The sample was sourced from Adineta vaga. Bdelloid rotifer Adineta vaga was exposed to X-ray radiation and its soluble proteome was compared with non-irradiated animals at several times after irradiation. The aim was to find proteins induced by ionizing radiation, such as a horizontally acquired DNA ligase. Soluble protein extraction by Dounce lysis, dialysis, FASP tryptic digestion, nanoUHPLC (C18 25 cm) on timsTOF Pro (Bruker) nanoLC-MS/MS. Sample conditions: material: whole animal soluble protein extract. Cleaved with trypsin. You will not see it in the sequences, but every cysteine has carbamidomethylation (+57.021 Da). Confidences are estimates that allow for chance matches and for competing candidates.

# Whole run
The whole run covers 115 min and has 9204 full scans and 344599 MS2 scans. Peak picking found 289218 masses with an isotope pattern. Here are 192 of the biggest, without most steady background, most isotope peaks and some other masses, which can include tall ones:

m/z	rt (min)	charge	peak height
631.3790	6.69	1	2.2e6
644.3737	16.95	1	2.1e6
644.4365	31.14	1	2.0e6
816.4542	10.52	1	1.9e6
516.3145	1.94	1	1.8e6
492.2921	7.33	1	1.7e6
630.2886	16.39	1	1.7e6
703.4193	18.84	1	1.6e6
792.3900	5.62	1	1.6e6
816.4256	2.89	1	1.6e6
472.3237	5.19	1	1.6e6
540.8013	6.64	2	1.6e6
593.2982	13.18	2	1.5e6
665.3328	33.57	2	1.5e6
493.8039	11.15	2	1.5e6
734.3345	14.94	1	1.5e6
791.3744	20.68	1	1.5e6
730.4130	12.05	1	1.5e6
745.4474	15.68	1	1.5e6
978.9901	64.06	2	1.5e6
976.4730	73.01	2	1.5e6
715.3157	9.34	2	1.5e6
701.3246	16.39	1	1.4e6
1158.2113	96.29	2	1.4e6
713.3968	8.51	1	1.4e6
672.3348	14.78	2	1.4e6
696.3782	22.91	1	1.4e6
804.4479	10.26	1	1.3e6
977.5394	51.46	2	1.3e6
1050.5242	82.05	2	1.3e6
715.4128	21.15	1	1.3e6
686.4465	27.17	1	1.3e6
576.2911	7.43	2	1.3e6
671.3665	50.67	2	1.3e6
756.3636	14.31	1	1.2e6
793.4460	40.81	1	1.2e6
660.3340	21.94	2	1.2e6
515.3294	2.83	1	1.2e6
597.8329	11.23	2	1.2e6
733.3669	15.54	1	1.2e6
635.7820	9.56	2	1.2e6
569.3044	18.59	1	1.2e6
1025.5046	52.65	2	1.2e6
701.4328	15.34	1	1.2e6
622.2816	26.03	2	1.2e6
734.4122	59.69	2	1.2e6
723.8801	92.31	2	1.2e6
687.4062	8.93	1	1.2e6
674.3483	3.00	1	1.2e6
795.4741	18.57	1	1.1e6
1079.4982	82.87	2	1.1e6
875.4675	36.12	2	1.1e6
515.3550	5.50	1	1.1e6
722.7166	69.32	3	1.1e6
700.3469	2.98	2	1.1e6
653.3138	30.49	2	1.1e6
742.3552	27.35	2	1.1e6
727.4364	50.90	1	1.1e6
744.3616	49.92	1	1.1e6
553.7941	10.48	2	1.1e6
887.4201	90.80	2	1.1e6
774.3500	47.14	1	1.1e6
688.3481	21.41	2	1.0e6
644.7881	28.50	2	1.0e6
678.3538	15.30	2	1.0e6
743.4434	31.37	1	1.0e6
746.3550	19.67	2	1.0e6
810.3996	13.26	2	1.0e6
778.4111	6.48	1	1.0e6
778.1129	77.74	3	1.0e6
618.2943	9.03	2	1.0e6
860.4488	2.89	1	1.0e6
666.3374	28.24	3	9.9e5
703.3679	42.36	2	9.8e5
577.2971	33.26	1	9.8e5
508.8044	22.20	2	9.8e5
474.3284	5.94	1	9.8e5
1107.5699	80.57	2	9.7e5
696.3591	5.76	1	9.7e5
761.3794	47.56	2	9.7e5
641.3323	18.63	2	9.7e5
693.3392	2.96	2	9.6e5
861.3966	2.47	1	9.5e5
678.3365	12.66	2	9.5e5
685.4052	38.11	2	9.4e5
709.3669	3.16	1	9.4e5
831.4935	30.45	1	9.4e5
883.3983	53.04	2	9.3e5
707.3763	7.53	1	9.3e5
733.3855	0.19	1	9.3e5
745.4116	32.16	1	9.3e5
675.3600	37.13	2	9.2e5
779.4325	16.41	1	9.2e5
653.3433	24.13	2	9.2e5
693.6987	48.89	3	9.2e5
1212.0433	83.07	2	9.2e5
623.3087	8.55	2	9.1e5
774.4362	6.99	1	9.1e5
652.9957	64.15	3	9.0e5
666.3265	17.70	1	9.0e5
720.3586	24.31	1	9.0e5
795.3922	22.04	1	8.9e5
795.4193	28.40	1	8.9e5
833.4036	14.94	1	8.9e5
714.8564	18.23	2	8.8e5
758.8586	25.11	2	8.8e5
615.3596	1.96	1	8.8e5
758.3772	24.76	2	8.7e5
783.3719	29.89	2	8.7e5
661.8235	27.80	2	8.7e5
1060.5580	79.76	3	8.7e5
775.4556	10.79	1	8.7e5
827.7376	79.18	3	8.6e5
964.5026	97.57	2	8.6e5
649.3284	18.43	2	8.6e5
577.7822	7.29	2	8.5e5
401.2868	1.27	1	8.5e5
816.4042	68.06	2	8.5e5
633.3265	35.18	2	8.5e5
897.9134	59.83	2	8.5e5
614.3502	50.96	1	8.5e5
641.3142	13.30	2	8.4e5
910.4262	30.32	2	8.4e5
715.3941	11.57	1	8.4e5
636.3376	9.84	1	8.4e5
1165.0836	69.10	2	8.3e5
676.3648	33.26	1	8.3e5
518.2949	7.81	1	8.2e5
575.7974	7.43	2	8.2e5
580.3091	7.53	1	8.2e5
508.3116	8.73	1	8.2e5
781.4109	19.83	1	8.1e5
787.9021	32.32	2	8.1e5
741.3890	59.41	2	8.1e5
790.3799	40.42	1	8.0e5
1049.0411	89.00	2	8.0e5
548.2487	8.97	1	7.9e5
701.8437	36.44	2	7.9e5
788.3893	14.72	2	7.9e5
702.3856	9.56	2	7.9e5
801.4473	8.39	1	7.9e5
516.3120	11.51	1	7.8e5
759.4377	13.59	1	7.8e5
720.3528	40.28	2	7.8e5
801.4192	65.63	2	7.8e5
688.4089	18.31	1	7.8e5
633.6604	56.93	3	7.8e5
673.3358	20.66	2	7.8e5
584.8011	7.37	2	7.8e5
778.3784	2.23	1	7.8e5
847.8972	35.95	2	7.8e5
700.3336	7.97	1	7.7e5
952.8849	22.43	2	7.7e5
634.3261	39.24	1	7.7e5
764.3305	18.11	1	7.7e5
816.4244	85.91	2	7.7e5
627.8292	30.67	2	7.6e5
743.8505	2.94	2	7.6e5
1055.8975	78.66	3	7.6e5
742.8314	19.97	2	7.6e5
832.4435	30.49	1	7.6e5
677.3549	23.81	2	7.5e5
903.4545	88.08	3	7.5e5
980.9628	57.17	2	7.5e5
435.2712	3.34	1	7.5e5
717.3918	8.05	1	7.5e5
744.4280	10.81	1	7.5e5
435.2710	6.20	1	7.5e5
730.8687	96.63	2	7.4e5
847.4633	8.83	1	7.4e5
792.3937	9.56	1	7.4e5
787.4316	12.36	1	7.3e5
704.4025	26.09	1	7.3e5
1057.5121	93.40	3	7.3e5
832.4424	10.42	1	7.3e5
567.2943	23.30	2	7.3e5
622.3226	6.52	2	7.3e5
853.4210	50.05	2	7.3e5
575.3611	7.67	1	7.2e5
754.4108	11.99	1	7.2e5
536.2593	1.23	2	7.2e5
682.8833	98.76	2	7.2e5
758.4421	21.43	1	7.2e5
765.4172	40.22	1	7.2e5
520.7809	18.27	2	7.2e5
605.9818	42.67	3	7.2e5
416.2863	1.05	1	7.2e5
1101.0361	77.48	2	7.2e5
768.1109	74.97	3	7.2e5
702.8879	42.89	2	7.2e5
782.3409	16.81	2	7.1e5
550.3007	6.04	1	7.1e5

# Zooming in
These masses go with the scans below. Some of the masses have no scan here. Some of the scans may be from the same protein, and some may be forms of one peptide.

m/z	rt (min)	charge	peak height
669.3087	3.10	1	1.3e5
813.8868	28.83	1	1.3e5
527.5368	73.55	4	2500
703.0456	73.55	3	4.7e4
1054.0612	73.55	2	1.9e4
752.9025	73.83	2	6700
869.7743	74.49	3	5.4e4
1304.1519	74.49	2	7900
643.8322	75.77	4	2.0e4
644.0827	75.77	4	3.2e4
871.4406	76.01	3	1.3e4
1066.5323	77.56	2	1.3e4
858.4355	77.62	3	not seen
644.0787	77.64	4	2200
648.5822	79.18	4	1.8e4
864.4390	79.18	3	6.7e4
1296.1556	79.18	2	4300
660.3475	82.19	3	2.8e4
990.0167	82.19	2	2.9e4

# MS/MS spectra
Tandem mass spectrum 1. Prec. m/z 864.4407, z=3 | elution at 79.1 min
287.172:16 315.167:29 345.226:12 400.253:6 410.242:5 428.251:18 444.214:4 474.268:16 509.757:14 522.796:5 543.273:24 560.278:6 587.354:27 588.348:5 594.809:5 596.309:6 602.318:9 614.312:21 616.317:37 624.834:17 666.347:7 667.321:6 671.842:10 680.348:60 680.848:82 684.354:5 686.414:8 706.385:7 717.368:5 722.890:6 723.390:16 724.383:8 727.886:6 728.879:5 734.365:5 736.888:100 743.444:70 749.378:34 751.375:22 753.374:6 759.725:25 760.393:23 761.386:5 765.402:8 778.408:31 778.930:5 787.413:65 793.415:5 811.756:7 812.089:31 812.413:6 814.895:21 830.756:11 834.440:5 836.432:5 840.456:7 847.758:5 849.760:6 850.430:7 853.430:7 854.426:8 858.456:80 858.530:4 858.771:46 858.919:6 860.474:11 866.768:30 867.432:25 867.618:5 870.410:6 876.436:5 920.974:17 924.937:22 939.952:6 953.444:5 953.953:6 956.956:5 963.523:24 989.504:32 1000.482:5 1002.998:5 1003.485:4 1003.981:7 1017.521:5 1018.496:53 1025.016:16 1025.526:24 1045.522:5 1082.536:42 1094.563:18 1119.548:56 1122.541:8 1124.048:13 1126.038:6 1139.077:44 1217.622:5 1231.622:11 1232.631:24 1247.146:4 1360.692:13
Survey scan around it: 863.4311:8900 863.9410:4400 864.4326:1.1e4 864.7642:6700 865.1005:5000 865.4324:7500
Hits:
- TGGVLDAHLVMHQLTCN[Deamidated]GVLEGIR	99%
From: a variant or close relative of Myosin heavy chain (EDS130_LOCUS17796, A0A814KYG7, Adineta ricciae)
Labelled peaks:
345.226  y(3)
474.268  y(4)
587.354  y(5)
686.414  y(6)
743.444  y(7)
858.456  y(8)
1018.496  y(9)
509.757  y(9)++
1119.548  y(10)
560.278  y(10)++
1232.631  y(11)
1360.692  y(12)
680.848  y(12)++
749.378  y(13)++
814.895  y(14)++
920.974  y(16)++
989.504  y(17)++
1025.016  y(18)++
1082.536  y(19)++
1139.077  y(20)++
811.756  y(22)+++
830.756  y(23)+++
315.167  b(4)
428.251  b(5)
543.273  b(6)
614.312  b(7)
751.375  b(8)
963.523  b(10)
1094.563  b(11)
1231.622  b(12)
616.317  b(12)++
680.348  b(13)++
736.888  b(14)++
787.413  b(15)++
867.432  b(16)++
924.937  b(17)++
953.444  b(18)++
1002.998  b(19)++
1124.048  b(21)++
840.456  y(8)-H2O
1000.482  y(9)-H2O
410.242  b(5)-H2O
596.309  b(7)-H2O
671.842  b(13)-NH3++
727.886  b(14)-H2O++
778.408  b(15)-H2O++
858.919  b(16)-NH3++
287.172  a(4)
400.253  a(5)
858.771  precursor-NH3+++
953.953  b(18)++ 13C
1025.526  y(18)++ 13C

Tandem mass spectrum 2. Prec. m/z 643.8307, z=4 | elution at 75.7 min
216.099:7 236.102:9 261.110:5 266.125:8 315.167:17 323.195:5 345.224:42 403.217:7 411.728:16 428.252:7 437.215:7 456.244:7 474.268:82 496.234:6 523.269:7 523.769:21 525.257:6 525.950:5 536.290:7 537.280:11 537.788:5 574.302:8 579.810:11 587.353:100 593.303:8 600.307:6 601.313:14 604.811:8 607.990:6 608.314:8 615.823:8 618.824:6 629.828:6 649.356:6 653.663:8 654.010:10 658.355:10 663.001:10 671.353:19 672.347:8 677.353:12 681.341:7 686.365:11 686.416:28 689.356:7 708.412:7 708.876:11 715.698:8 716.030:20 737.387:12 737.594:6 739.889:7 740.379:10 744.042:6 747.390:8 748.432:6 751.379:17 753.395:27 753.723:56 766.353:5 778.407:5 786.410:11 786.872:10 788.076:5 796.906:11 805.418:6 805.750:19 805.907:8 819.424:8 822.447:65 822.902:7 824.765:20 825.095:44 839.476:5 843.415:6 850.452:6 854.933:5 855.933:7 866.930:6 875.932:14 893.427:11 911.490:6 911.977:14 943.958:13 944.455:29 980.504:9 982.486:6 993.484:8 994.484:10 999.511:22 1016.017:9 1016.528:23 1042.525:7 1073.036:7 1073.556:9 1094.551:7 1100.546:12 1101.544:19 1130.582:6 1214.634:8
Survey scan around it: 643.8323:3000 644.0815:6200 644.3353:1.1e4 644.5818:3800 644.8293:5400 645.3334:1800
Hits:
- TGGVLDAHLVMHQLT[Dehydrated]CNGVLEGIR	30%
- something unlisted	70%
From: a variant or close relative of Myosin heavy chain (EDS130_LOCUS17796, A0A814KYG7, Adineta ricciae), if the peptide is right
Labelled peaks:
345.224  y(3)
474.268  y(4)
587.353  y(5)
686.416  y(6)
1100.546  y(10)
671.353  y(12)++
739.889  y(13)++
537.280  y(14)+++
854.933  y(15)++
911.490  y(16)++
607.990  y(16)+++
653.663  y(17)+++
677.353  y(18)+++
1073.036  y(19)++
715.698  y(19)+++
753.395  y(20)+++
786.410  y(21)+++
805.418  y(22)+++
216.099  b(3)
315.167  b(4)
428.252  b(5)
751.379  b(8)
1094.551  b(11)
778.407  b(15)++
943.958  b(18)++
993.484  b(19)++
839.476  y(8)-H2O
999.511  y(9)-H2O
525.257  b(6)-H2O
437.215  internal LDAH
496.234  internal VMHQ
716.030  y(19)+++ 13C
753.723  y(20)+++ 13C
944.455  b(18)++ 13C

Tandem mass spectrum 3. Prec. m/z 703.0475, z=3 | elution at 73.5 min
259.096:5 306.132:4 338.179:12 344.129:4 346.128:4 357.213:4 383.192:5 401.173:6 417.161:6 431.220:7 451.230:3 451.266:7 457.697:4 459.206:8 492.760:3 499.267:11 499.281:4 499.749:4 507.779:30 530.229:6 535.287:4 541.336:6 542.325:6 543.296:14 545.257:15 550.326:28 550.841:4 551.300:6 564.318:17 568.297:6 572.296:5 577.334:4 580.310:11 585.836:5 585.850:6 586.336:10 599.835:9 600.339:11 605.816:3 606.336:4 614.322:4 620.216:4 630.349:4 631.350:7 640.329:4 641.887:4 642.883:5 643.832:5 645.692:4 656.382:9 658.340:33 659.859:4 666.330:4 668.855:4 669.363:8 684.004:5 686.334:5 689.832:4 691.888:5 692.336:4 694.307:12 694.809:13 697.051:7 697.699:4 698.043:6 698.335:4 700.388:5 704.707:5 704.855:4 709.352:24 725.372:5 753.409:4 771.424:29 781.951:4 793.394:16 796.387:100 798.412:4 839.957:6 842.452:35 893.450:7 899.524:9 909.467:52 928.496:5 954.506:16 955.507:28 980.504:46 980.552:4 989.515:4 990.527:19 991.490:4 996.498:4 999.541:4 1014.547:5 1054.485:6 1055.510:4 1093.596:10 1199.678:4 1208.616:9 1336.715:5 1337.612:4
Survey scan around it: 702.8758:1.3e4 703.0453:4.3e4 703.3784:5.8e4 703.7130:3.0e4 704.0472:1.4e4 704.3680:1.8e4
Hits:
- KATEN[Deamidated]ILKDIALSEELYR	95%
From: a variant or close relative of Myosin heavy chain (EDS130_LOCUS17796, A0A814KYG7, Adineta ricciae)
Labelled peaks:
338.179  y(2)
451.266  y(3)
580.310  y(4)
709.352  y(5)
796.387  y(6)
909.467  y(7)
980.504  y(8)
1093.596  y(9)
1208.616  y(10)
1336.715  y(11)
668.855  y(11)++
781.951  y(13)++
954.506  y(16)++
545.257  b(5)
658.340  b(6)
771.424  b(7)
899.524  b(8)
1014.547  b(9)
507.779  b(9)++
564.318  b(10)++
599.835  b(11)++
656.382  b(12)++
692.336  y(5)-NH3
659.859  y(11)-H2O++
640.329  b(6)-H2O
753.409  b(7)-H2O
499.267  b(9)-NH3++
630.349  a(6)
697.051  precursor-H2O+++
357.213  internal LKD
417.161  internal ATEN[Deamidated]
459.206  internal TEN[Deamidated]I
600.339  b(11)++ 13C

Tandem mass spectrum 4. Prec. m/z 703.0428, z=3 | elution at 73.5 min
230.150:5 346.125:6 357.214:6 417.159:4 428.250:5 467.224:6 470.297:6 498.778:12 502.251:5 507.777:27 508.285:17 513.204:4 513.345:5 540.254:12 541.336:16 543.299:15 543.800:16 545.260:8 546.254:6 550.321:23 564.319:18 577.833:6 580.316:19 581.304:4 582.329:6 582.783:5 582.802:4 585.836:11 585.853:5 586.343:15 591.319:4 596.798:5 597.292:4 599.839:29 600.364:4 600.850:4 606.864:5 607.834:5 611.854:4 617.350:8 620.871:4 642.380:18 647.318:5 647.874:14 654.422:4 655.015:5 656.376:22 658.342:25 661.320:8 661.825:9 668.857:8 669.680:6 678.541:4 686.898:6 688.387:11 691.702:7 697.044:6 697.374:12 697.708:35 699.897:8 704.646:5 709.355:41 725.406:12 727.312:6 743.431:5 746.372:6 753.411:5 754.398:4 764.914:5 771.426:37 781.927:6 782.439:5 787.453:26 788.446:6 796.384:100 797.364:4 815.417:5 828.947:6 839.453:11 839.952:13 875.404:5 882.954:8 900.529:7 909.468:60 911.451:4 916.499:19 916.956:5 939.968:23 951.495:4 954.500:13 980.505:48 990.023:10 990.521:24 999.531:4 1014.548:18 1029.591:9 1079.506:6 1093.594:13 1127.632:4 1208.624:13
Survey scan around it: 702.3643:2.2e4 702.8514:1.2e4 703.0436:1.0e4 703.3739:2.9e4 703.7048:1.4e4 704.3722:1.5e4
Same precursor as scan 3 and at about the same time. The peaks in common include that scan's y(5), y(6), y(7), y(8), y(9), y(10), y(11)++ and y(16)++.
Hits:
- KATEN[Deamidated]ILKDIALSEELYR	95%
From: a variant or close relative of Myosin heavy chain (EDS130_LOCUS17796, A0A814KYG7, Adineta ricciae)
Labelled peaks:
580.316  y(4)
709.355  y(5)
796.384  y(6)
909.468  y(7)
980.505  y(8)
1093.594  y(9)
1208.624  y(10)
668.857  y(11)++
725.406  y(12)++
839.453  y(14)++
954.500  y(16)++
990.023  y(17)++
545.260  b(5)
658.342  b(6)
771.426  b(7)
1014.548  b(9)
507.777  b(9)++
1127.632  b(10)
564.319  b(10)++
599.839  b(11)++
656.376  b(12)++
699.897  b(13)++
828.947  b(15)++
753.411  b(7)-H2O
754.398  b(7)-NH3
498.778  b(9)-H2O++
591.319  b(11)-NH3++
647.874  b(12)-NH3++
743.431  a(7)
697.044  precursor-H2O+++
697.374  precursor-NH3+++
346.125  internal TEN[Deamidated]
357.214  internal LKD
417.159  internal ATEN[Deamidated]
428.250  internal KDIA
470.297  internal N[Deamidated]ILK
839.952  y(14)++ 13C
990.521  y(17)++ 13C

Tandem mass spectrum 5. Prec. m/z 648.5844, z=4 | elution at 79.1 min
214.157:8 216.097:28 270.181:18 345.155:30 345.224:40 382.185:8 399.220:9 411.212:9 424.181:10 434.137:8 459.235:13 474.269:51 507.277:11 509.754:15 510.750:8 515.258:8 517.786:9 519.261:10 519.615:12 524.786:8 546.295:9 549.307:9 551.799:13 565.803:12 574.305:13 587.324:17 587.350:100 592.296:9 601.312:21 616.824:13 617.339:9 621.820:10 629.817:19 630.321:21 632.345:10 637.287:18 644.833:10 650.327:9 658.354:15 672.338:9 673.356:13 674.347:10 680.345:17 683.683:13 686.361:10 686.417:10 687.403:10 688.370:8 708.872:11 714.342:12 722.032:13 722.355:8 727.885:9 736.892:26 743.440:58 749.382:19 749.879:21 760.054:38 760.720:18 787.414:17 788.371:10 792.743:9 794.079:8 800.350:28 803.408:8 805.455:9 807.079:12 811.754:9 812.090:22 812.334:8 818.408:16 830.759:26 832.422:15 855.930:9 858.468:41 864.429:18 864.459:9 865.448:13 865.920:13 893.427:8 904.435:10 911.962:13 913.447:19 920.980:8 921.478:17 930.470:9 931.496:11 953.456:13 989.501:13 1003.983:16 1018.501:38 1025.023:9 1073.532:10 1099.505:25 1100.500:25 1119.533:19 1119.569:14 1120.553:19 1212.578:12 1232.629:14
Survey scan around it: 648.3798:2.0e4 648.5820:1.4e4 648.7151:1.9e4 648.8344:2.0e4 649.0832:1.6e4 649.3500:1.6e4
The same neutral mass as scan 1, at another charge and at about the same time. Recurring here: that scan's y(10), y(11), y(13)++, y(16)++, y(17)++, y(18)++, y(22)+++ and y(23)+++.
Hits:
- TGGVLDAHLVMHQLTCN[Deamidated]GVLEGIR	99%
From: a variant or close relative of Myosin heavy chain (EDS130_LOCUS17796, A0A814KYG7, Adineta ricciae)
Labelled peaks:
345.224  y(3)
474.269  y(4)
587.350  y(5)
686.417  y(6)
743.440  y(7)
858.468  y(8)
1018.501  y(9)
509.754  y(9)++
1119.533  y(10)
1232.629  y(11)
616.824  y(11)++
749.382  y(13)++
864.429  y(15)++
920.980  y(16)++
989.501  y(17)++
1025.023  y(18)++
683.683  y(18)+++
722.032  y(19)+++
792.743  y(21)+++
811.754  y(22)+++
830.759  y(23)+++
216.097  b(3)
864.459  b(9)
411.212  b(12)+++
680.345  b(13)++
736.892  b(14)++
787.414  b(15)++
953.456  b(18)++
672.338  y(12)-NH3++
855.930  y(15)-NH3++
911.962  y(16)-H2O++
1073.532  y(19)-H2O++
727.885  b(14)-H2O++
270.181  internal GVL
434.137  internal TCN[Deamidated]G
749.879  y(13)++ 13C
812.090  y(22)+++ 13C
921.478  y(16)++ 13C

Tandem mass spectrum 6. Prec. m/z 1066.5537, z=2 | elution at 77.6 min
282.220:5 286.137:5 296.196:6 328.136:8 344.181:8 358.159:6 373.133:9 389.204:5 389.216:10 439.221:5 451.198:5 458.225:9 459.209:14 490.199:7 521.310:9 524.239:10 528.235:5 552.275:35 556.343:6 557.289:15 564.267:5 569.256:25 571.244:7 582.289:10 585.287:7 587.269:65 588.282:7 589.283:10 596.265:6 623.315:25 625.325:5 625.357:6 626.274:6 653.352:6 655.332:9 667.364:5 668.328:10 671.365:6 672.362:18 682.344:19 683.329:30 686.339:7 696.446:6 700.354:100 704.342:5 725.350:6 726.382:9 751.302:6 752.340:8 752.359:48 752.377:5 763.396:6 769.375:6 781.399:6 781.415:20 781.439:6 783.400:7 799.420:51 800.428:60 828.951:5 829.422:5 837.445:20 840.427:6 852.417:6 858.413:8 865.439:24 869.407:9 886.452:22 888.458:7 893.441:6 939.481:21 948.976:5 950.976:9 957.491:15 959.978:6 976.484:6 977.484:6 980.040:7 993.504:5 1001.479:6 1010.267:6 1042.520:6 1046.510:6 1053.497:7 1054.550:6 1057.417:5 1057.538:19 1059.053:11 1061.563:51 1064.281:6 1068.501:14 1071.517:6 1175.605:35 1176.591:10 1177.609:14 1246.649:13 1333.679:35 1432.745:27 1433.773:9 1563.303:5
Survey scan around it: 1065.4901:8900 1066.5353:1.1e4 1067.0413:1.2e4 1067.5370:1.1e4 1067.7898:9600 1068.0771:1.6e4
Hits:
- TLEDQIVSANPVLEAYGNAK	99%
From: a variant or close relative of Myosin heavy chain (EDS130_LOCUS17796, A0A814KYG7, Adineta ricciae)
Labelled peaks:
389.216  y(4)
552.275  y(5)
623.315  y(6)
752.359  y(7)
865.439  y(8)
1061.563  y(10)
1175.605  y(11)
1246.649  y(12)
1333.679  y(13)
1432.745  y(14)
837.445  y(16)++
344.181  b(3)
459.209  b(4)
587.269  b(5)
700.354  b(6)
799.420  b(7)
886.452  b(8)
957.491  b(9)
950.976  y(18)-NH3++
569.256  b(5)-H2O
682.344  b(6)-H2O
683.329  b(6)-NH3
781.415  b(7)-H2O
939.481  b(9)-H2O
1057.538  precursor-H2O++
358.159  internal LED
373.133  internal EDQ

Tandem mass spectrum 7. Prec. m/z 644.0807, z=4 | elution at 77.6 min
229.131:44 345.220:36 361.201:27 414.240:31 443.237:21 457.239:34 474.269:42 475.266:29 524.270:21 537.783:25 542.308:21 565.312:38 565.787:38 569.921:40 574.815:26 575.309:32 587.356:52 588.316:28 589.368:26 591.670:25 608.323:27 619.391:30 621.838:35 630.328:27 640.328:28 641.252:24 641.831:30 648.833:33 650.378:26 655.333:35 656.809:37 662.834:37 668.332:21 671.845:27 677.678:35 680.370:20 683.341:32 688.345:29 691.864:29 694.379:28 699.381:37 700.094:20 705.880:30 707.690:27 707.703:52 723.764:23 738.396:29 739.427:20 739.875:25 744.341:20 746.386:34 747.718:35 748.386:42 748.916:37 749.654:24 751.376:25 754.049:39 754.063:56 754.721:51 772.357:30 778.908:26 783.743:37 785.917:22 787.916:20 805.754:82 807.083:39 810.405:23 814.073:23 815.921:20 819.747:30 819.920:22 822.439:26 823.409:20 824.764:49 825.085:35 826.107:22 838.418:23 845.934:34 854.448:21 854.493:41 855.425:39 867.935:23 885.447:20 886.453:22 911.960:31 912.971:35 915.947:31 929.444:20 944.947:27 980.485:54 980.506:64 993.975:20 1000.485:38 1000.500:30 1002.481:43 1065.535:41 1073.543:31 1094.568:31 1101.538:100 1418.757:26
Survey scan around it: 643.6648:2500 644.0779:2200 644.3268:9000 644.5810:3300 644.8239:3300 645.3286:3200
Against scan 1, this peptide measures about 18.01 Da lighter. The peaks in common include scan 1's b(8), b(11), y(3), y(4) and y(5). Moved by the same mass, divided by the ion's charge: scan 1's b(17)++ to 915.947, b(19)++ to 993.975, y(9) to 1000.485, y(10) to 1101.538, y(12)++ to 671.845.
Hits:
- TGGVLDAHLVMHQLTCN[Ammonia-loss]GVLEGIR	70%
- something unlisted	30%
From: a variant or close relative of Myosin heavy chain (EDS130_LOCUS17796, A0A814KYG7, Adineta ricciae), if the peptide is right
Labelled peaks:
345.220  y(3)
474.269  y(4)
587.356  y(5)
1000.485  y(9)
1101.538  y(10)
671.845  y(12)++
855.425  y(15)++
911.960  y(16)++
608.323  y(16)+++
980.506  y(17)++
677.678  y(18)+++
1073.543  y(19)++
805.754  y(22)+++
824.764  y(23)+++
751.376  b(8)
1094.568  b(11)
915.947  b(17)++
993.975  b(19)++
457.239  y(4)-NH3
822.439  y(8)-H2O
662.834  y(12)-H2O++
778.908  b(15)-NH3++

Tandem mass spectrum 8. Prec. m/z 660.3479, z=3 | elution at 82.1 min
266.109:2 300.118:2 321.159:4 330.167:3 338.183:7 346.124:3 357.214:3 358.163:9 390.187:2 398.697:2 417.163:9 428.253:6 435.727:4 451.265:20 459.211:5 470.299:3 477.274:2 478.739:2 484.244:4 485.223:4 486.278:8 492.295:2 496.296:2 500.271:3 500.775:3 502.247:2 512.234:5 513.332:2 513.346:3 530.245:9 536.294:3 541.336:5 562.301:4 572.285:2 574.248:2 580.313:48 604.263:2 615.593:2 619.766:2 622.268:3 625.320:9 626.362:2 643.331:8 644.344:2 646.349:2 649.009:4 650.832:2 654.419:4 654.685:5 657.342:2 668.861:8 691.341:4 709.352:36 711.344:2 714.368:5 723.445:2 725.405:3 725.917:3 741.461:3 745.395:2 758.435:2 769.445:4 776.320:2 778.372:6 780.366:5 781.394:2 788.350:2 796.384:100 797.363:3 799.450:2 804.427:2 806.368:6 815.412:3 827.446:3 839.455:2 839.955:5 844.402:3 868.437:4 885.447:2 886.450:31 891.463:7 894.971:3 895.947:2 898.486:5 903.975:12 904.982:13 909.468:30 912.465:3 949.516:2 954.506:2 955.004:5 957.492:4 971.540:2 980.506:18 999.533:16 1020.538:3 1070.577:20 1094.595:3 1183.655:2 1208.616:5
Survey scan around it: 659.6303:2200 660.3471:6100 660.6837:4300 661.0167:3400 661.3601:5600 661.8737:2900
Against scan 4, this peptide measures about 128.08 Da lighter. Recurring here: that scan's y(6), y(7), y(8), y(10), y(11)++, y(12)++, y(14)++ and y(16)++. Moved by the same mass, divided by the ion's charge: scan 4's b(6) to 530.245 (b(5) here), b(7) to 643.331 (b(6) here), b(9) to 886.450 (b(8) here), b(10) to 999.533 (b(9) here), b(10)++ to 500.271 (b(9)++ here).
Hits:
- ATEN[Deamidated]ILKDIALSEELYR	99%
From: a variant or close relative of Myosin heavy chain (EDS130_LOCUS17796, A0A814KYG7, Adineta ricciae)
Labelled peaks:
338.183  y(2)
451.265  y(3)
580.313  y(4)
709.352  y(5)
796.384  y(6)
398.697  y(6)++
909.468  y(7)
980.506  y(8)
1208.616  y(10)
668.861  y(11)++
725.405  y(12)++
839.455  y(14)++
903.975  y(15)++
954.506  y(16)++
417.163  b(4)
530.245  b(5)
643.331  b(6)
886.450  b(8)
999.533  b(9)
500.271  b(9)++
1070.577  b(10)
1183.655  b(11)
321.159  y(2)-NH3
562.301  y(4)-H2O
691.341  y(5)-H2O
778.372  y(6)-H2O
390.187  y(6)-NH3++
891.463  y(7)-H2O
894.971  y(15)-H2O++
512.234  b(5)-H2O
625.320  b(6)-H2O
868.437  b(8)-H2O
971.540  a(9)
654.685  precursor-NH3+++
330.167  internal LSE
346.124  internal TEN[Deamidated]
357.214  internal LKD
358.163  internal EN[Deamidated]I
428.253  internal KDIA
459.211  internal TEN[Deamidated]I
470.299  internal N[Deamidated]ILK
500.775  b(9)++ 13C

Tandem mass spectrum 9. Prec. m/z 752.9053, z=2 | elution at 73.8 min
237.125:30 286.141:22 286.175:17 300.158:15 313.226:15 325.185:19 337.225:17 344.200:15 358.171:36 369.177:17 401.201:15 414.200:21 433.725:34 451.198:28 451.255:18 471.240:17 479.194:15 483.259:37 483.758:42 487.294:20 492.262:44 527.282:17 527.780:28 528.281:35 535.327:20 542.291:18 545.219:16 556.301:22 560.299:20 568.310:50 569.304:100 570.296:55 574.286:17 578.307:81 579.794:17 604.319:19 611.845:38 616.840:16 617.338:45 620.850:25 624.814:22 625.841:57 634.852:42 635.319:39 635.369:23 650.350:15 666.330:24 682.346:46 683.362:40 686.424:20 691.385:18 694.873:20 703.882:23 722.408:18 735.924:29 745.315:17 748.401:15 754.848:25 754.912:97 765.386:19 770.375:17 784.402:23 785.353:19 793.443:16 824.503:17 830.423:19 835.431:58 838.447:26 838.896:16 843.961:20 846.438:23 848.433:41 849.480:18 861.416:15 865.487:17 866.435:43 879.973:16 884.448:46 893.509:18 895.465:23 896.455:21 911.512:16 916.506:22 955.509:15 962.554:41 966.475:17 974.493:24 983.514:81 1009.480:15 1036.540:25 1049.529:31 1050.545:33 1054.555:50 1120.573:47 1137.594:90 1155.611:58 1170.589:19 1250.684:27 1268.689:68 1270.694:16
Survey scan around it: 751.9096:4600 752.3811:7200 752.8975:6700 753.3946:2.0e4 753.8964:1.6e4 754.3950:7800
Hits:
- NKDPINTTVATLFA	99%
From: a variant or close relative of Myosin heavy chain (EDS130_LOCUS17796, A0A814KYG7, Adineta ricciae)
Labelled peaks:
237.125  y(2)
451.255  y(4)
722.408  y(7)
358.171  b(3)
568.310  b(5)
682.346  b(6)
884.448  b(8)
983.514  b(9)
492.262  b(9)++
1054.555  b(10)
527.780  b(10)++
1155.611  b(11)
578.307  b(11)++
1268.689  b(12)
634.852  b(12)++
765.386  b(7)-H2O
866.435  b(8)-H2O
433.725  b(8)-H2O++
966.475  b(9)-NH3
483.259  b(9)-H2O++
1036.540  b(10)-H2O
1137.594  b(11)-H2O
569.304  b(11)-H2O++
1250.684  b(12)-H2O
625.841  b(12)-H2O++
286.175  internal ATL
325.185  internal PIN
527.282  internal PINTT
483.758  b(9)-H2O++ 13C
528.281  b(10)++ 13C

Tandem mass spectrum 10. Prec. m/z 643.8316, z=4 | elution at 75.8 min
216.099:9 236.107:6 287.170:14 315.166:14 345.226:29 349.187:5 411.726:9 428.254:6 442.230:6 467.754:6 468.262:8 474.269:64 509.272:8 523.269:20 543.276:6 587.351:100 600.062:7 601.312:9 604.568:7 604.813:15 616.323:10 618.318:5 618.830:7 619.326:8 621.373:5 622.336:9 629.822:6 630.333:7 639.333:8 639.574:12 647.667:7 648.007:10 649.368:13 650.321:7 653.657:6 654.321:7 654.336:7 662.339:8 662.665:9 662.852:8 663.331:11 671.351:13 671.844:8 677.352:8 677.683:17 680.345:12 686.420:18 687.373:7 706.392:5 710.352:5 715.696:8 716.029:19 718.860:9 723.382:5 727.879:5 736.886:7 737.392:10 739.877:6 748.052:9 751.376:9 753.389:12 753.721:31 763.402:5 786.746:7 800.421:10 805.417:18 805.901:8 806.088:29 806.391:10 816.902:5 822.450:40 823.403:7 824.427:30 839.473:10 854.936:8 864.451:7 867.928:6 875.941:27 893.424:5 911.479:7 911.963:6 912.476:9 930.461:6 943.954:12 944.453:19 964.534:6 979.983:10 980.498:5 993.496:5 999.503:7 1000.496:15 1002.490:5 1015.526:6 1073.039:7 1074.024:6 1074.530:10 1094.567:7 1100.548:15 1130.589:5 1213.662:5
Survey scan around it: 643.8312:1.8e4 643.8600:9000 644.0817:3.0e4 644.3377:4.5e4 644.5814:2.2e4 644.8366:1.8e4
Against scan 1, this peptide measures about 19.00 Da lighter. Shared peaks include scan 1's b(11), b(12)++, b(13)++, b(14)++, y(3), y(4), y(5) and y(6). Shifted by that mass, divided by the ion's charge: that scan's b(18)++ to 943.954, b(19)++ to 993.496, y(10) to 1100.548, y(12)++ to 671.351, y(13)++ to 739.877.
Hits:
- TGGVLDAHLVMHQLT[Dehydrated]CNGVLEGIR	50%
- something unlisted	50%
From: a variant or close relative of Myosin heavy chain (EDS130_LOCUS17796, A0A814KYG7, Adineta ricciae), if the peptide is right
Labelled peaks:
345.226  y(3)
474.269  y(4)
587.351  y(5)
686.420  y(6)
1100.548  y(10)
671.351  y(12)++
739.877  y(13)++
854.936  y(15)++
911.479  y(16)++
1015.526  y(18)++
677.352  y(18)+++
1073.039  y(19)++
715.696  y(19)+++
753.389  y(20)+++
805.417  y(22)+++
824.427  y(23)+++
216.099  b(3)
315.166  b(4)
428.254  b(5)
543.276  b(6)
751.376  b(8)
864.451  b(9)
1094.567  b(11)
616.323  b(12)++
680.345  b(13)++
736.886  b(14)++
943.954  b(18)++
993.496  b(19)++
662.665  b(19)+++
839.473  y(8)-H2O
999.503  y(9)-H2O
1000.496  y(9)-NH3
662.339  y(12)-H2O++
671.844  b(13)-NH3++
727.879  b(14)-H2O++
287.170  a(4)
723.382  a(8)
639.333  precursor-H2O++++
639.574  precursor-NH3++++
677.683  y(18)+++ 13C
716.029  y(19)+++ 13C
737.392  b(14)++ 13C
753.721  y(20)+++ 13C
944.453  b(18)++ 13C

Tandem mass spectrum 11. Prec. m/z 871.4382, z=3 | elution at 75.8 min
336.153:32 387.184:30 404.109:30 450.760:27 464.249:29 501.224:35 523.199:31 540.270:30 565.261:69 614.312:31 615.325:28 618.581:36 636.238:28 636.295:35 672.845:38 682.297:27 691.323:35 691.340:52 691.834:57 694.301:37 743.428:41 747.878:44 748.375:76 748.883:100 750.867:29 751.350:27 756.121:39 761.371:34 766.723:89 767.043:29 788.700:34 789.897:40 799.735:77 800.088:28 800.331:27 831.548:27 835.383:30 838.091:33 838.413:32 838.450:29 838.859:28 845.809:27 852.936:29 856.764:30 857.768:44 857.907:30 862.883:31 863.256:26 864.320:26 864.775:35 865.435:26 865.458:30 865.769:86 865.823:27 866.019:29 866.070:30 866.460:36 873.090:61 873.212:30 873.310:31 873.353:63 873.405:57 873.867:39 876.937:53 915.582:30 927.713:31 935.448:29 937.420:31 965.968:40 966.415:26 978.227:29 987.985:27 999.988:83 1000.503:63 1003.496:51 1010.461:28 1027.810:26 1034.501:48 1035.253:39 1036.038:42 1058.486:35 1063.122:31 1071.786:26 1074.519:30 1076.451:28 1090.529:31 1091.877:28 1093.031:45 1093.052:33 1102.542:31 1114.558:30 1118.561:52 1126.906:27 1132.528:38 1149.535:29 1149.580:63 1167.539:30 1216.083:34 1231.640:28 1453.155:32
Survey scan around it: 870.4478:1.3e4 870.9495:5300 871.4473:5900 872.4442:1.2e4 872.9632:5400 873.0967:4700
Hits:
- TGGVLDAHLVMHQLTCNGVLEGIR with a sodium ion in place of a proton (+21.982 Da) (unlocalised)	40%
- something unlisted	60%
From: a variant or close relative of Myosin heavy chain (EDS130_LOCUS17796, A0A814KYG7, Adineta ricciae), if the peptide is right
Labelled peaks:
743.428  y(7)
1118.561  y(10)
1231.640  y(11)
748.883  y(13)++
1093.031  y(19)++
1149.580  y(20)++
565.261  b(6)
636.295  b(7)
387.184  b(8)++
691.340  b(13)++
747.878  b(14)++
935.448  b(17)++
1000.503  y(9)-NH3
789.897  b(15)-NH3++
865.435  precursor-H2O+++
865.769  precursor-NH3+++
748.375  b(14)++ 13C

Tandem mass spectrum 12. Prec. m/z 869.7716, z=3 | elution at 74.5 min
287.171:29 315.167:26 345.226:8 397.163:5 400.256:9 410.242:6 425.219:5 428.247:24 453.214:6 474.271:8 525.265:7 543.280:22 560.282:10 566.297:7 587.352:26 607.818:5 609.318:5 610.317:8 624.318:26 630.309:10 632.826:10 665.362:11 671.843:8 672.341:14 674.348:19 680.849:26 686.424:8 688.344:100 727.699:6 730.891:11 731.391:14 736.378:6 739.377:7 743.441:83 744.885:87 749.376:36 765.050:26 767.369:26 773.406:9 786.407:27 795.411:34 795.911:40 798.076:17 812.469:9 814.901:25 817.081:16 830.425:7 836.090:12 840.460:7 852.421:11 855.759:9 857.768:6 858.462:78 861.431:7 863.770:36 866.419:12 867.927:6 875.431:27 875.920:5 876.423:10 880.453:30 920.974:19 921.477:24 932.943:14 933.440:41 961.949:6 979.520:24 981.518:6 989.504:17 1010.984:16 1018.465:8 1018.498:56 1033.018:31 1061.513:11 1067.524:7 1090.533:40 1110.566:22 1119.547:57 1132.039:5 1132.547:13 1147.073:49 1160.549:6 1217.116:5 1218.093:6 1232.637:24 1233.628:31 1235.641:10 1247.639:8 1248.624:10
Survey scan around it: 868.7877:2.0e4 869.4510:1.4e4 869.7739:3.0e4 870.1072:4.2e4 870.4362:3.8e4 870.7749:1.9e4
Hits:
- TGGVLDSHLVMHQLTCN[Deamidated]GVLEGIR	99%
From: a variant or close relative of Myosin heavy chain (EDS130_LOCUS17796, A0A814KYG7, Adineta ricciae)
Labelled peaks:
345.226  y(3)
474.271  y(4)
587.352  y(5)
686.424  y(6)
743.441  y(7)
858.462  y(8)
1018.498  y(9)
1119.547  y(10)
560.282  y(10)++
1232.637  y(11)
680.849  y(12)++
749.376  y(13)++
814.901  y(14)++
920.974  y(16)++
989.504  y(17)++
1033.018  y(18)++
1090.533  y(19)++
1147.073  y(20)++
798.076  y(21)+++
817.081  y(22)+++
836.090  y(23)+++
315.167  b(4)
428.247  b(5)
543.280  b(6)
630.309  b(7)
767.369  b(8)
880.453  b(9)
979.520  b(10)
1110.566  b(11)
624.318  b(12)++
688.344  b(13)++
744.885  b(14)++
795.411  b(15)++
875.431  b(16)++
932.943  b(17)++
1010.984  b(19)++
1067.524  b(20)++
1132.039  b(21)++
1160.549  b(22)++
1217.116  b(23)++
840.460  y(8)-H2O
607.818  y(11)-H2O++
671.843  y(12)-H2O++
672.341  y(12)-NH3++
410.242  b(5)-H2O
525.265  b(6)-H2O
736.378  b(14)-NH3++
786.407  b(15)-H2O++
866.419  b(16)-H2O++
287.171  a(4)
400.256  a(5)
739.377  a(8)
863.770  precursor-H2O+++
397.163  internal MHQ
795.911  b(15)++ 13C
921.477  y(16)++ 13C
1132.547  b(21)++ 13C

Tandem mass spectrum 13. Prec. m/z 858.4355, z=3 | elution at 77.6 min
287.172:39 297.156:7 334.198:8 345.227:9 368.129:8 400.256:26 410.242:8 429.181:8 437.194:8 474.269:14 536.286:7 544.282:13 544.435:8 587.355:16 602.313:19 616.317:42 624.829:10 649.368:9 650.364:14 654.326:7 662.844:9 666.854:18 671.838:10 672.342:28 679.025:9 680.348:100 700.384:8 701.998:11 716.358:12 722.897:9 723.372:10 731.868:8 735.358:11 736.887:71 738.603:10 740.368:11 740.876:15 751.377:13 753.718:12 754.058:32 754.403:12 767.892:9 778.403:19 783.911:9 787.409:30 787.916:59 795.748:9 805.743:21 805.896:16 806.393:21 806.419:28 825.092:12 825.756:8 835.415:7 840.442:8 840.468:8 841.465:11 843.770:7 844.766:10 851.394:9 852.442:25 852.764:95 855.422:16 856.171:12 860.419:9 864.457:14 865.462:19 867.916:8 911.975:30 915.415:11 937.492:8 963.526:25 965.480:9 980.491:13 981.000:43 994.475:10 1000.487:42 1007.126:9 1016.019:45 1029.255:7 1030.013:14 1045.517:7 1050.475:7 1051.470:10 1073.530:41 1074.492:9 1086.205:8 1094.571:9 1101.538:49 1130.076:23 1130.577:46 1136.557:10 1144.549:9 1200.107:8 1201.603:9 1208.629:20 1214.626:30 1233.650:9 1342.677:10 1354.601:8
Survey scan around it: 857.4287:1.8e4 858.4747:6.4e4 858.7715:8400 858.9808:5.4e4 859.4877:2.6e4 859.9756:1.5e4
Against scan 1, the neutral mass is about 18.02 Da lighter. The peaks in common include scan 1's b(11), b(12)++, b(13)++, b(14)++, b(15)++, y(3), y(4) and y(5). Moved by the same mass, divided by the ion's charge: scan 1's y(9) to 1000.487, y(10) to 1101.538, y(11) to 1214.626, y(12) to 1342.677, y(12)++ to 671.838.
Hits:
- TGGVLDAHLVMHQLTCN[Ammonia-loss]GVLEGIR	70%
- something unlisted	30%
From: a variant or close relative of Myosin heavy chain (EDS130_LOCUS17796, A0A814KYG7, Adineta ricciae), if the peptide is right
Labelled peaks:
345.227  y(3)
474.269  y(4)
587.355  y(5)
840.468  y(8)
1000.487  y(9)
1101.538  y(10)
1214.626  y(11)
1342.677  y(12)
671.838  y(12)++
740.368  y(13)++
805.896  y(14)++
855.422  y(15)++
911.975  y(16)++
980.491  y(17)++
1016.019  y(18)++
1073.530  y(19)++
1130.076  y(20)++
751.377  b(8)
864.457  b(9)
963.526  b(10)
1094.571  b(11)
616.317  b(12)++
680.348  b(13)++
736.887  b(14)++
787.409  b(15)++
1200.107  b(23)++
662.844  y(12)-H2O++
731.868  y(13)-NH3++
297.156  b(4)-H2O
410.242  b(5)-H2O
778.403  b(15)-H2O++
852.442  precursor-H2O+++
852.764  precursor-NH3+++
740.876  y(13)++ 13C
806.393  y(14)++ 13C
1130.577  y(20)++ 13C

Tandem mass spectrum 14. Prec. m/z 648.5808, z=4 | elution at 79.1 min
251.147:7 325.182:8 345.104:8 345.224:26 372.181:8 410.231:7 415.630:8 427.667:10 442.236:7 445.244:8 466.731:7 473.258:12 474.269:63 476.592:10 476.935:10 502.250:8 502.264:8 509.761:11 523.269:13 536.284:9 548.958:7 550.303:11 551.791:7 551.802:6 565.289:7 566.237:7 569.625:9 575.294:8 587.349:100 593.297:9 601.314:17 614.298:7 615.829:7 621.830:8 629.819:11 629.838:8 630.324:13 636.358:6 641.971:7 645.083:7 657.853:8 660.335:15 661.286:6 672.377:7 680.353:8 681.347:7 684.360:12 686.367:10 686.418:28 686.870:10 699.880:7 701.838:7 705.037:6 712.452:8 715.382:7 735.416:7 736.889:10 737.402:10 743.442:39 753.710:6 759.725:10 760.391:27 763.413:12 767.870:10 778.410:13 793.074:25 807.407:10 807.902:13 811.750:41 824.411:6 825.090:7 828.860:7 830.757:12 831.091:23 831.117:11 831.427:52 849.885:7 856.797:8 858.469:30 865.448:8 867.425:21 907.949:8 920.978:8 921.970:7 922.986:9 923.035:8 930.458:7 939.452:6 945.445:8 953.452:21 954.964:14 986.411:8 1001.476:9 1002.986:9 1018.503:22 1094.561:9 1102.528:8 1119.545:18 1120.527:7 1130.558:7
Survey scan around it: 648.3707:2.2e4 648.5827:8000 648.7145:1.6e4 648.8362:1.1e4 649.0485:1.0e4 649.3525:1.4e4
The same neutral mass as scan 1, at another charge and at about the same time. The peaks in common include that scan's y(7), y(8), y(9), y(9)++, y(10), y(16)++, y(22)+++ and y(23)+++.
Hits:
- TGGVLDAHLVMHQLTCN[Deamidated]GVLEGIR	99%
From: a variant or close relative of Myosin heavy chain (EDS130_LOCUS17796, A0A814KYG7, Adineta ricciae)
Labelled peaks:
345.224  y(3)
474.269  y(4)
587.349  y(5)
686.418  y(6)
743.442  y(7)
858.469  y(8)
1018.503  y(9)
509.761  y(9)++
1119.545  y(10)
920.978  y(16)++
759.725  y(20)+++
811.750  y(22)+++
830.757  y(23)+++
1094.561  b(11)
680.353  b(13)++
736.889  b(14)++
867.425  b(16)++
953.452  b(18)++
1002.986  b(19)++
1001.476  y(9)-NH3
1102.528  y(10)-NH3
1130.558  y(20)-NH3++
473.258  b(10)-H2O++
778.410  b(15)-H2O++
831.091  y(23)+++ 13C
831.427  y(23)+++ 13C2

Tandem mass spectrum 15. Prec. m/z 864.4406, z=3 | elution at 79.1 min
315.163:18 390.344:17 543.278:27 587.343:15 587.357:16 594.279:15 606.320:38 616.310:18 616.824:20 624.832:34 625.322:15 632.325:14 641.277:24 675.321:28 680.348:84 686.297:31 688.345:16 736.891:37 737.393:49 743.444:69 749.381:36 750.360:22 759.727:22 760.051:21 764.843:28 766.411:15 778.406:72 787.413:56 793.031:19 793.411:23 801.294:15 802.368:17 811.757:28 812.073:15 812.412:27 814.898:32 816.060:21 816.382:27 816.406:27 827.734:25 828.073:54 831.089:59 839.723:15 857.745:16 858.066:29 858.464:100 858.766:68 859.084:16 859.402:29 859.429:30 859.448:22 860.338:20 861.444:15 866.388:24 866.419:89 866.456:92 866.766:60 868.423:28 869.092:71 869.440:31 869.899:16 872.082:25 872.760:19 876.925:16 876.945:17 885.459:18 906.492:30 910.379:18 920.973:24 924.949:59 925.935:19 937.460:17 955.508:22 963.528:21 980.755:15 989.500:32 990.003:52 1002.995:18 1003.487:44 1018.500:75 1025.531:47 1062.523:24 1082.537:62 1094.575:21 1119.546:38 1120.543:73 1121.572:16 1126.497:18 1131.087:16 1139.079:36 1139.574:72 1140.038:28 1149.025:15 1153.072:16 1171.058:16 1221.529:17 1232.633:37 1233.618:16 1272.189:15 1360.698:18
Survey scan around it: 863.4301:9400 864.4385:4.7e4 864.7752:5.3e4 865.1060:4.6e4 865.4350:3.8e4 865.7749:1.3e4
The same precursor as scan 1 and at about the same time. The peaks in common include scan 1's y(12), y(13)++, y(14)++, y(16)++, y(17)++, y(19)++, y(20)++ and y(22)+++.
Hits:
- TGGVLDAHLVMHQLTCN[Deamidated]GVLEGIR	99%
From: a variant or close relative of Myosin heavy chain (EDS130_LOCUS17796, A0A814KYG7, Adineta ricciae)
Labelled peaks:
587.357  y(5)
743.444  y(7)
858.464  y(8)
1018.500  y(9)
1119.546  y(10)
1232.633  y(11)
616.824  y(11)++
1360.698  y(12)
749.381  y(13)++
814.898  y(14)++
920.973  y(16)++
989.500  y(17)++
1082.537  y(19)++
1139.079  y(20)++
811.757  y(22)+++
315.163  b(4)
543.278  b(6)
963.528  b(10)
1094.575  b(11)
616.310  b(12)++
680.348  b(13)++
736.891  b(14)++
787.413  b(15)++
924.949  b(17)++
1002.995  b(19)++
778.406  b(15)-H2O++
858.766  precursor-NH3+++
737.393  b(14)++ 13C
990.003  y(17)++ 13C
1139.574  y(20)++ 13C

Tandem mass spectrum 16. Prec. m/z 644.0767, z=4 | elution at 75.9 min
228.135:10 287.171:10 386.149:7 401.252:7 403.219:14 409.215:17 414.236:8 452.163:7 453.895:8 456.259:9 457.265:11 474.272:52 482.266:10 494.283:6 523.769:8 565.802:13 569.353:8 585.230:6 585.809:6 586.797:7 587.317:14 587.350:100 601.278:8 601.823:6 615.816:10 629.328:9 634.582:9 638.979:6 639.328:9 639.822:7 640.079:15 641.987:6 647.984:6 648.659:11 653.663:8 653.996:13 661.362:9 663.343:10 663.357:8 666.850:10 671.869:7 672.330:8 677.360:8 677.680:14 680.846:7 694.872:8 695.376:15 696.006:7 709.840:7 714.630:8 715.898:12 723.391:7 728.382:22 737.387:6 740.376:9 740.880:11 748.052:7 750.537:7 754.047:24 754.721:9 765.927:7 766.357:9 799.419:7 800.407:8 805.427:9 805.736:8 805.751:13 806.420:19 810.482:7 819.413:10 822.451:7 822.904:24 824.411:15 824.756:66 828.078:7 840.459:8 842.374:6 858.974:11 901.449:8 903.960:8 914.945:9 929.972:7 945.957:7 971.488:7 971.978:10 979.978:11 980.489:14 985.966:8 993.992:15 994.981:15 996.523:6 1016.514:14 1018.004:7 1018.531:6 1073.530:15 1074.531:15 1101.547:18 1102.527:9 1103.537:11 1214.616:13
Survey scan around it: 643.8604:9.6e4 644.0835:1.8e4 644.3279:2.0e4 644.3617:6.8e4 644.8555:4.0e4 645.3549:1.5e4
Against scan 14, the neutral mass is about 18.02 Da lighter. Shared peaks include that scan's y(4) and y(5). Shifted by that mass, divided by the ion's charge: that scan's b(19)++ to 993.992, y(8) to 840.459, y(10) to 1101.547, y(22)+++ to 805.751, y(23)+++ to 824.756.
Hits:
- TGGVLDAHLVMHQLTCN[Ammonia-loss]GVLEGIR	65%
- something unlisted	35%
From: a variant or close relative of Myosin heavy chain (EDS130_LOCUS17796, A0A814KYG7, Adineta ricciae), if the peptide is right
Labelled peaks:
474.272  y(4)
587.350  y(5)
840.459  y(8)
1101.547  y(10)
1214.616  y(11)
740.376  y(13)++
980.489  y(17)++
653.996  y(17)+++
677.680  y(18)+++
1073.530  y(19)++
805.751  y(22)+++
824.756  y(23)+++
482.266  b(10)++
453.895  b(13)+++
993.992  b(19)++
800.407  b(23)+++
456.259  y(4)-H2O
822.451  y(8)-H2O
971.488  y(17)-H2O++
971.978  y(17)-NH3++
728.382  b(14)-NH3++
639.822  precursor-NH3++++
640.079  precursor-NH3++++ 13C
740.880  y(13)++ 13C

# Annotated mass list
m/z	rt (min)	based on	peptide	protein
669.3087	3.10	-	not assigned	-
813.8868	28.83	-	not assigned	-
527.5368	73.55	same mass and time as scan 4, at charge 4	KATEN[Deamidated]ILKDIALSEELYR	a variant or close relative of Myosin heavy chain (A0A814KYG7)
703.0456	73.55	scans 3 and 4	KATEN[Deamidated]ILKDIALSEELYR	a variant or close relative of Myosin heavy chain (A0A814KYG7)
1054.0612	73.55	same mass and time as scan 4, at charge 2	KATEN[Deamidated]ILKDIALSEELYR	a variant or close relative of Myosin heavy chain (A0A814KYG7)
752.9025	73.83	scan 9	NKDPINTTVATLFA	a variant or close relative of Myosin heavy chain (A0A814KYG7)
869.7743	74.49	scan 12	TGGVLDSHLVMHQLTCN[Deamidated]GVLEGIR	a variant or close relative of Myosin heavy chain (A0A814KYG7)
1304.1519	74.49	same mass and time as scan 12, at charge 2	TGGVLDSHLVMHQLTCN[Deamidated]GVLEGIR	a variant or close relative of Myosin heavy chain (A0A814KYG7)
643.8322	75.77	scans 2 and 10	TGGVLDAHLVMHQLT[Dehydrated]CNGVLEGIR (uncertain)	a variant or close relative of Myosin heavy chain (A0A814KYG7), if the peptide is right
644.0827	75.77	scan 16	TGGVLDAHLVMHQLTCN[Ammonia-loss]GVLEGIR (uncertain)	a variant or close relative of Myosin heavy chain (A0A814KYG7), if the peptide is right
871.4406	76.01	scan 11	TGGVLDAHLVMHQLTCNGVLEGIR, carrying a sodium ion in place of a proton (+21.982 Da) at an undetermined site (only a guess)	a variant or close relative of Myosin heavy chain (A0A814KYG7), if the peptide is right
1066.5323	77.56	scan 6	TLEDQIVSANPVLEAYGNAK	a variant or close relative of Myosin heavy chain (A0A814KYG7)
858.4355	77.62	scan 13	TGGVLDAHLVMHQLTCN[Ammonia-loss]GVLEGIR (uncertain)	a variant or close relative of Myosin heavy chain (A0A814KYG7), if the peptide is right
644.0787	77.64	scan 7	TGGVLDAHLVMHQLTCN[Ammonia-loss]GVLEGIR (uncertain)	a variant or close relative of Myosin heavy chain (A0A814KYG7), if the peptide is right
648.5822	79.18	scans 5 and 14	TGGVLDAHLVMHQLTCN[Deamidated]GVLEGIR	a variant or close relative of Myosin heavy chain (A0A814KYG7)
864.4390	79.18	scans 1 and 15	TGGVLDAHLVMHQLTCN[Deamidated]GVLEGIR	a variant or close relative of Myosin heavy chain (A0A814KYG7)
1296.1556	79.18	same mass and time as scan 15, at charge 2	TGGVLDAHLVMHQLTCN[Deamidated]GVLEGIR	a variant or close relative of Myosin heavy chain (A0A814KYG7)
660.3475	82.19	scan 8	ATEN[Deamidated]ILKDIALSEELYR	a variant or close relative of Myosin heavy chain (A0A814KYG7)
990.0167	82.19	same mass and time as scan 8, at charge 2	ATEN[Deamidated]ILKDIALSEELYR	a variant or close relative of Myosin heavy chain (A0A814KYG7)

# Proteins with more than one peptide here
- Scans 1, 3, 4, 5, 6, 8, 9, 12, 14 and 15: 6 peptides of Myosin heavy chain (EDS130_LOCUS17796, A0A814KYG7, Adineta ricciae) or of its close relatives. Scans 2, 7, 10, 11, 13 and 16 may belong here too.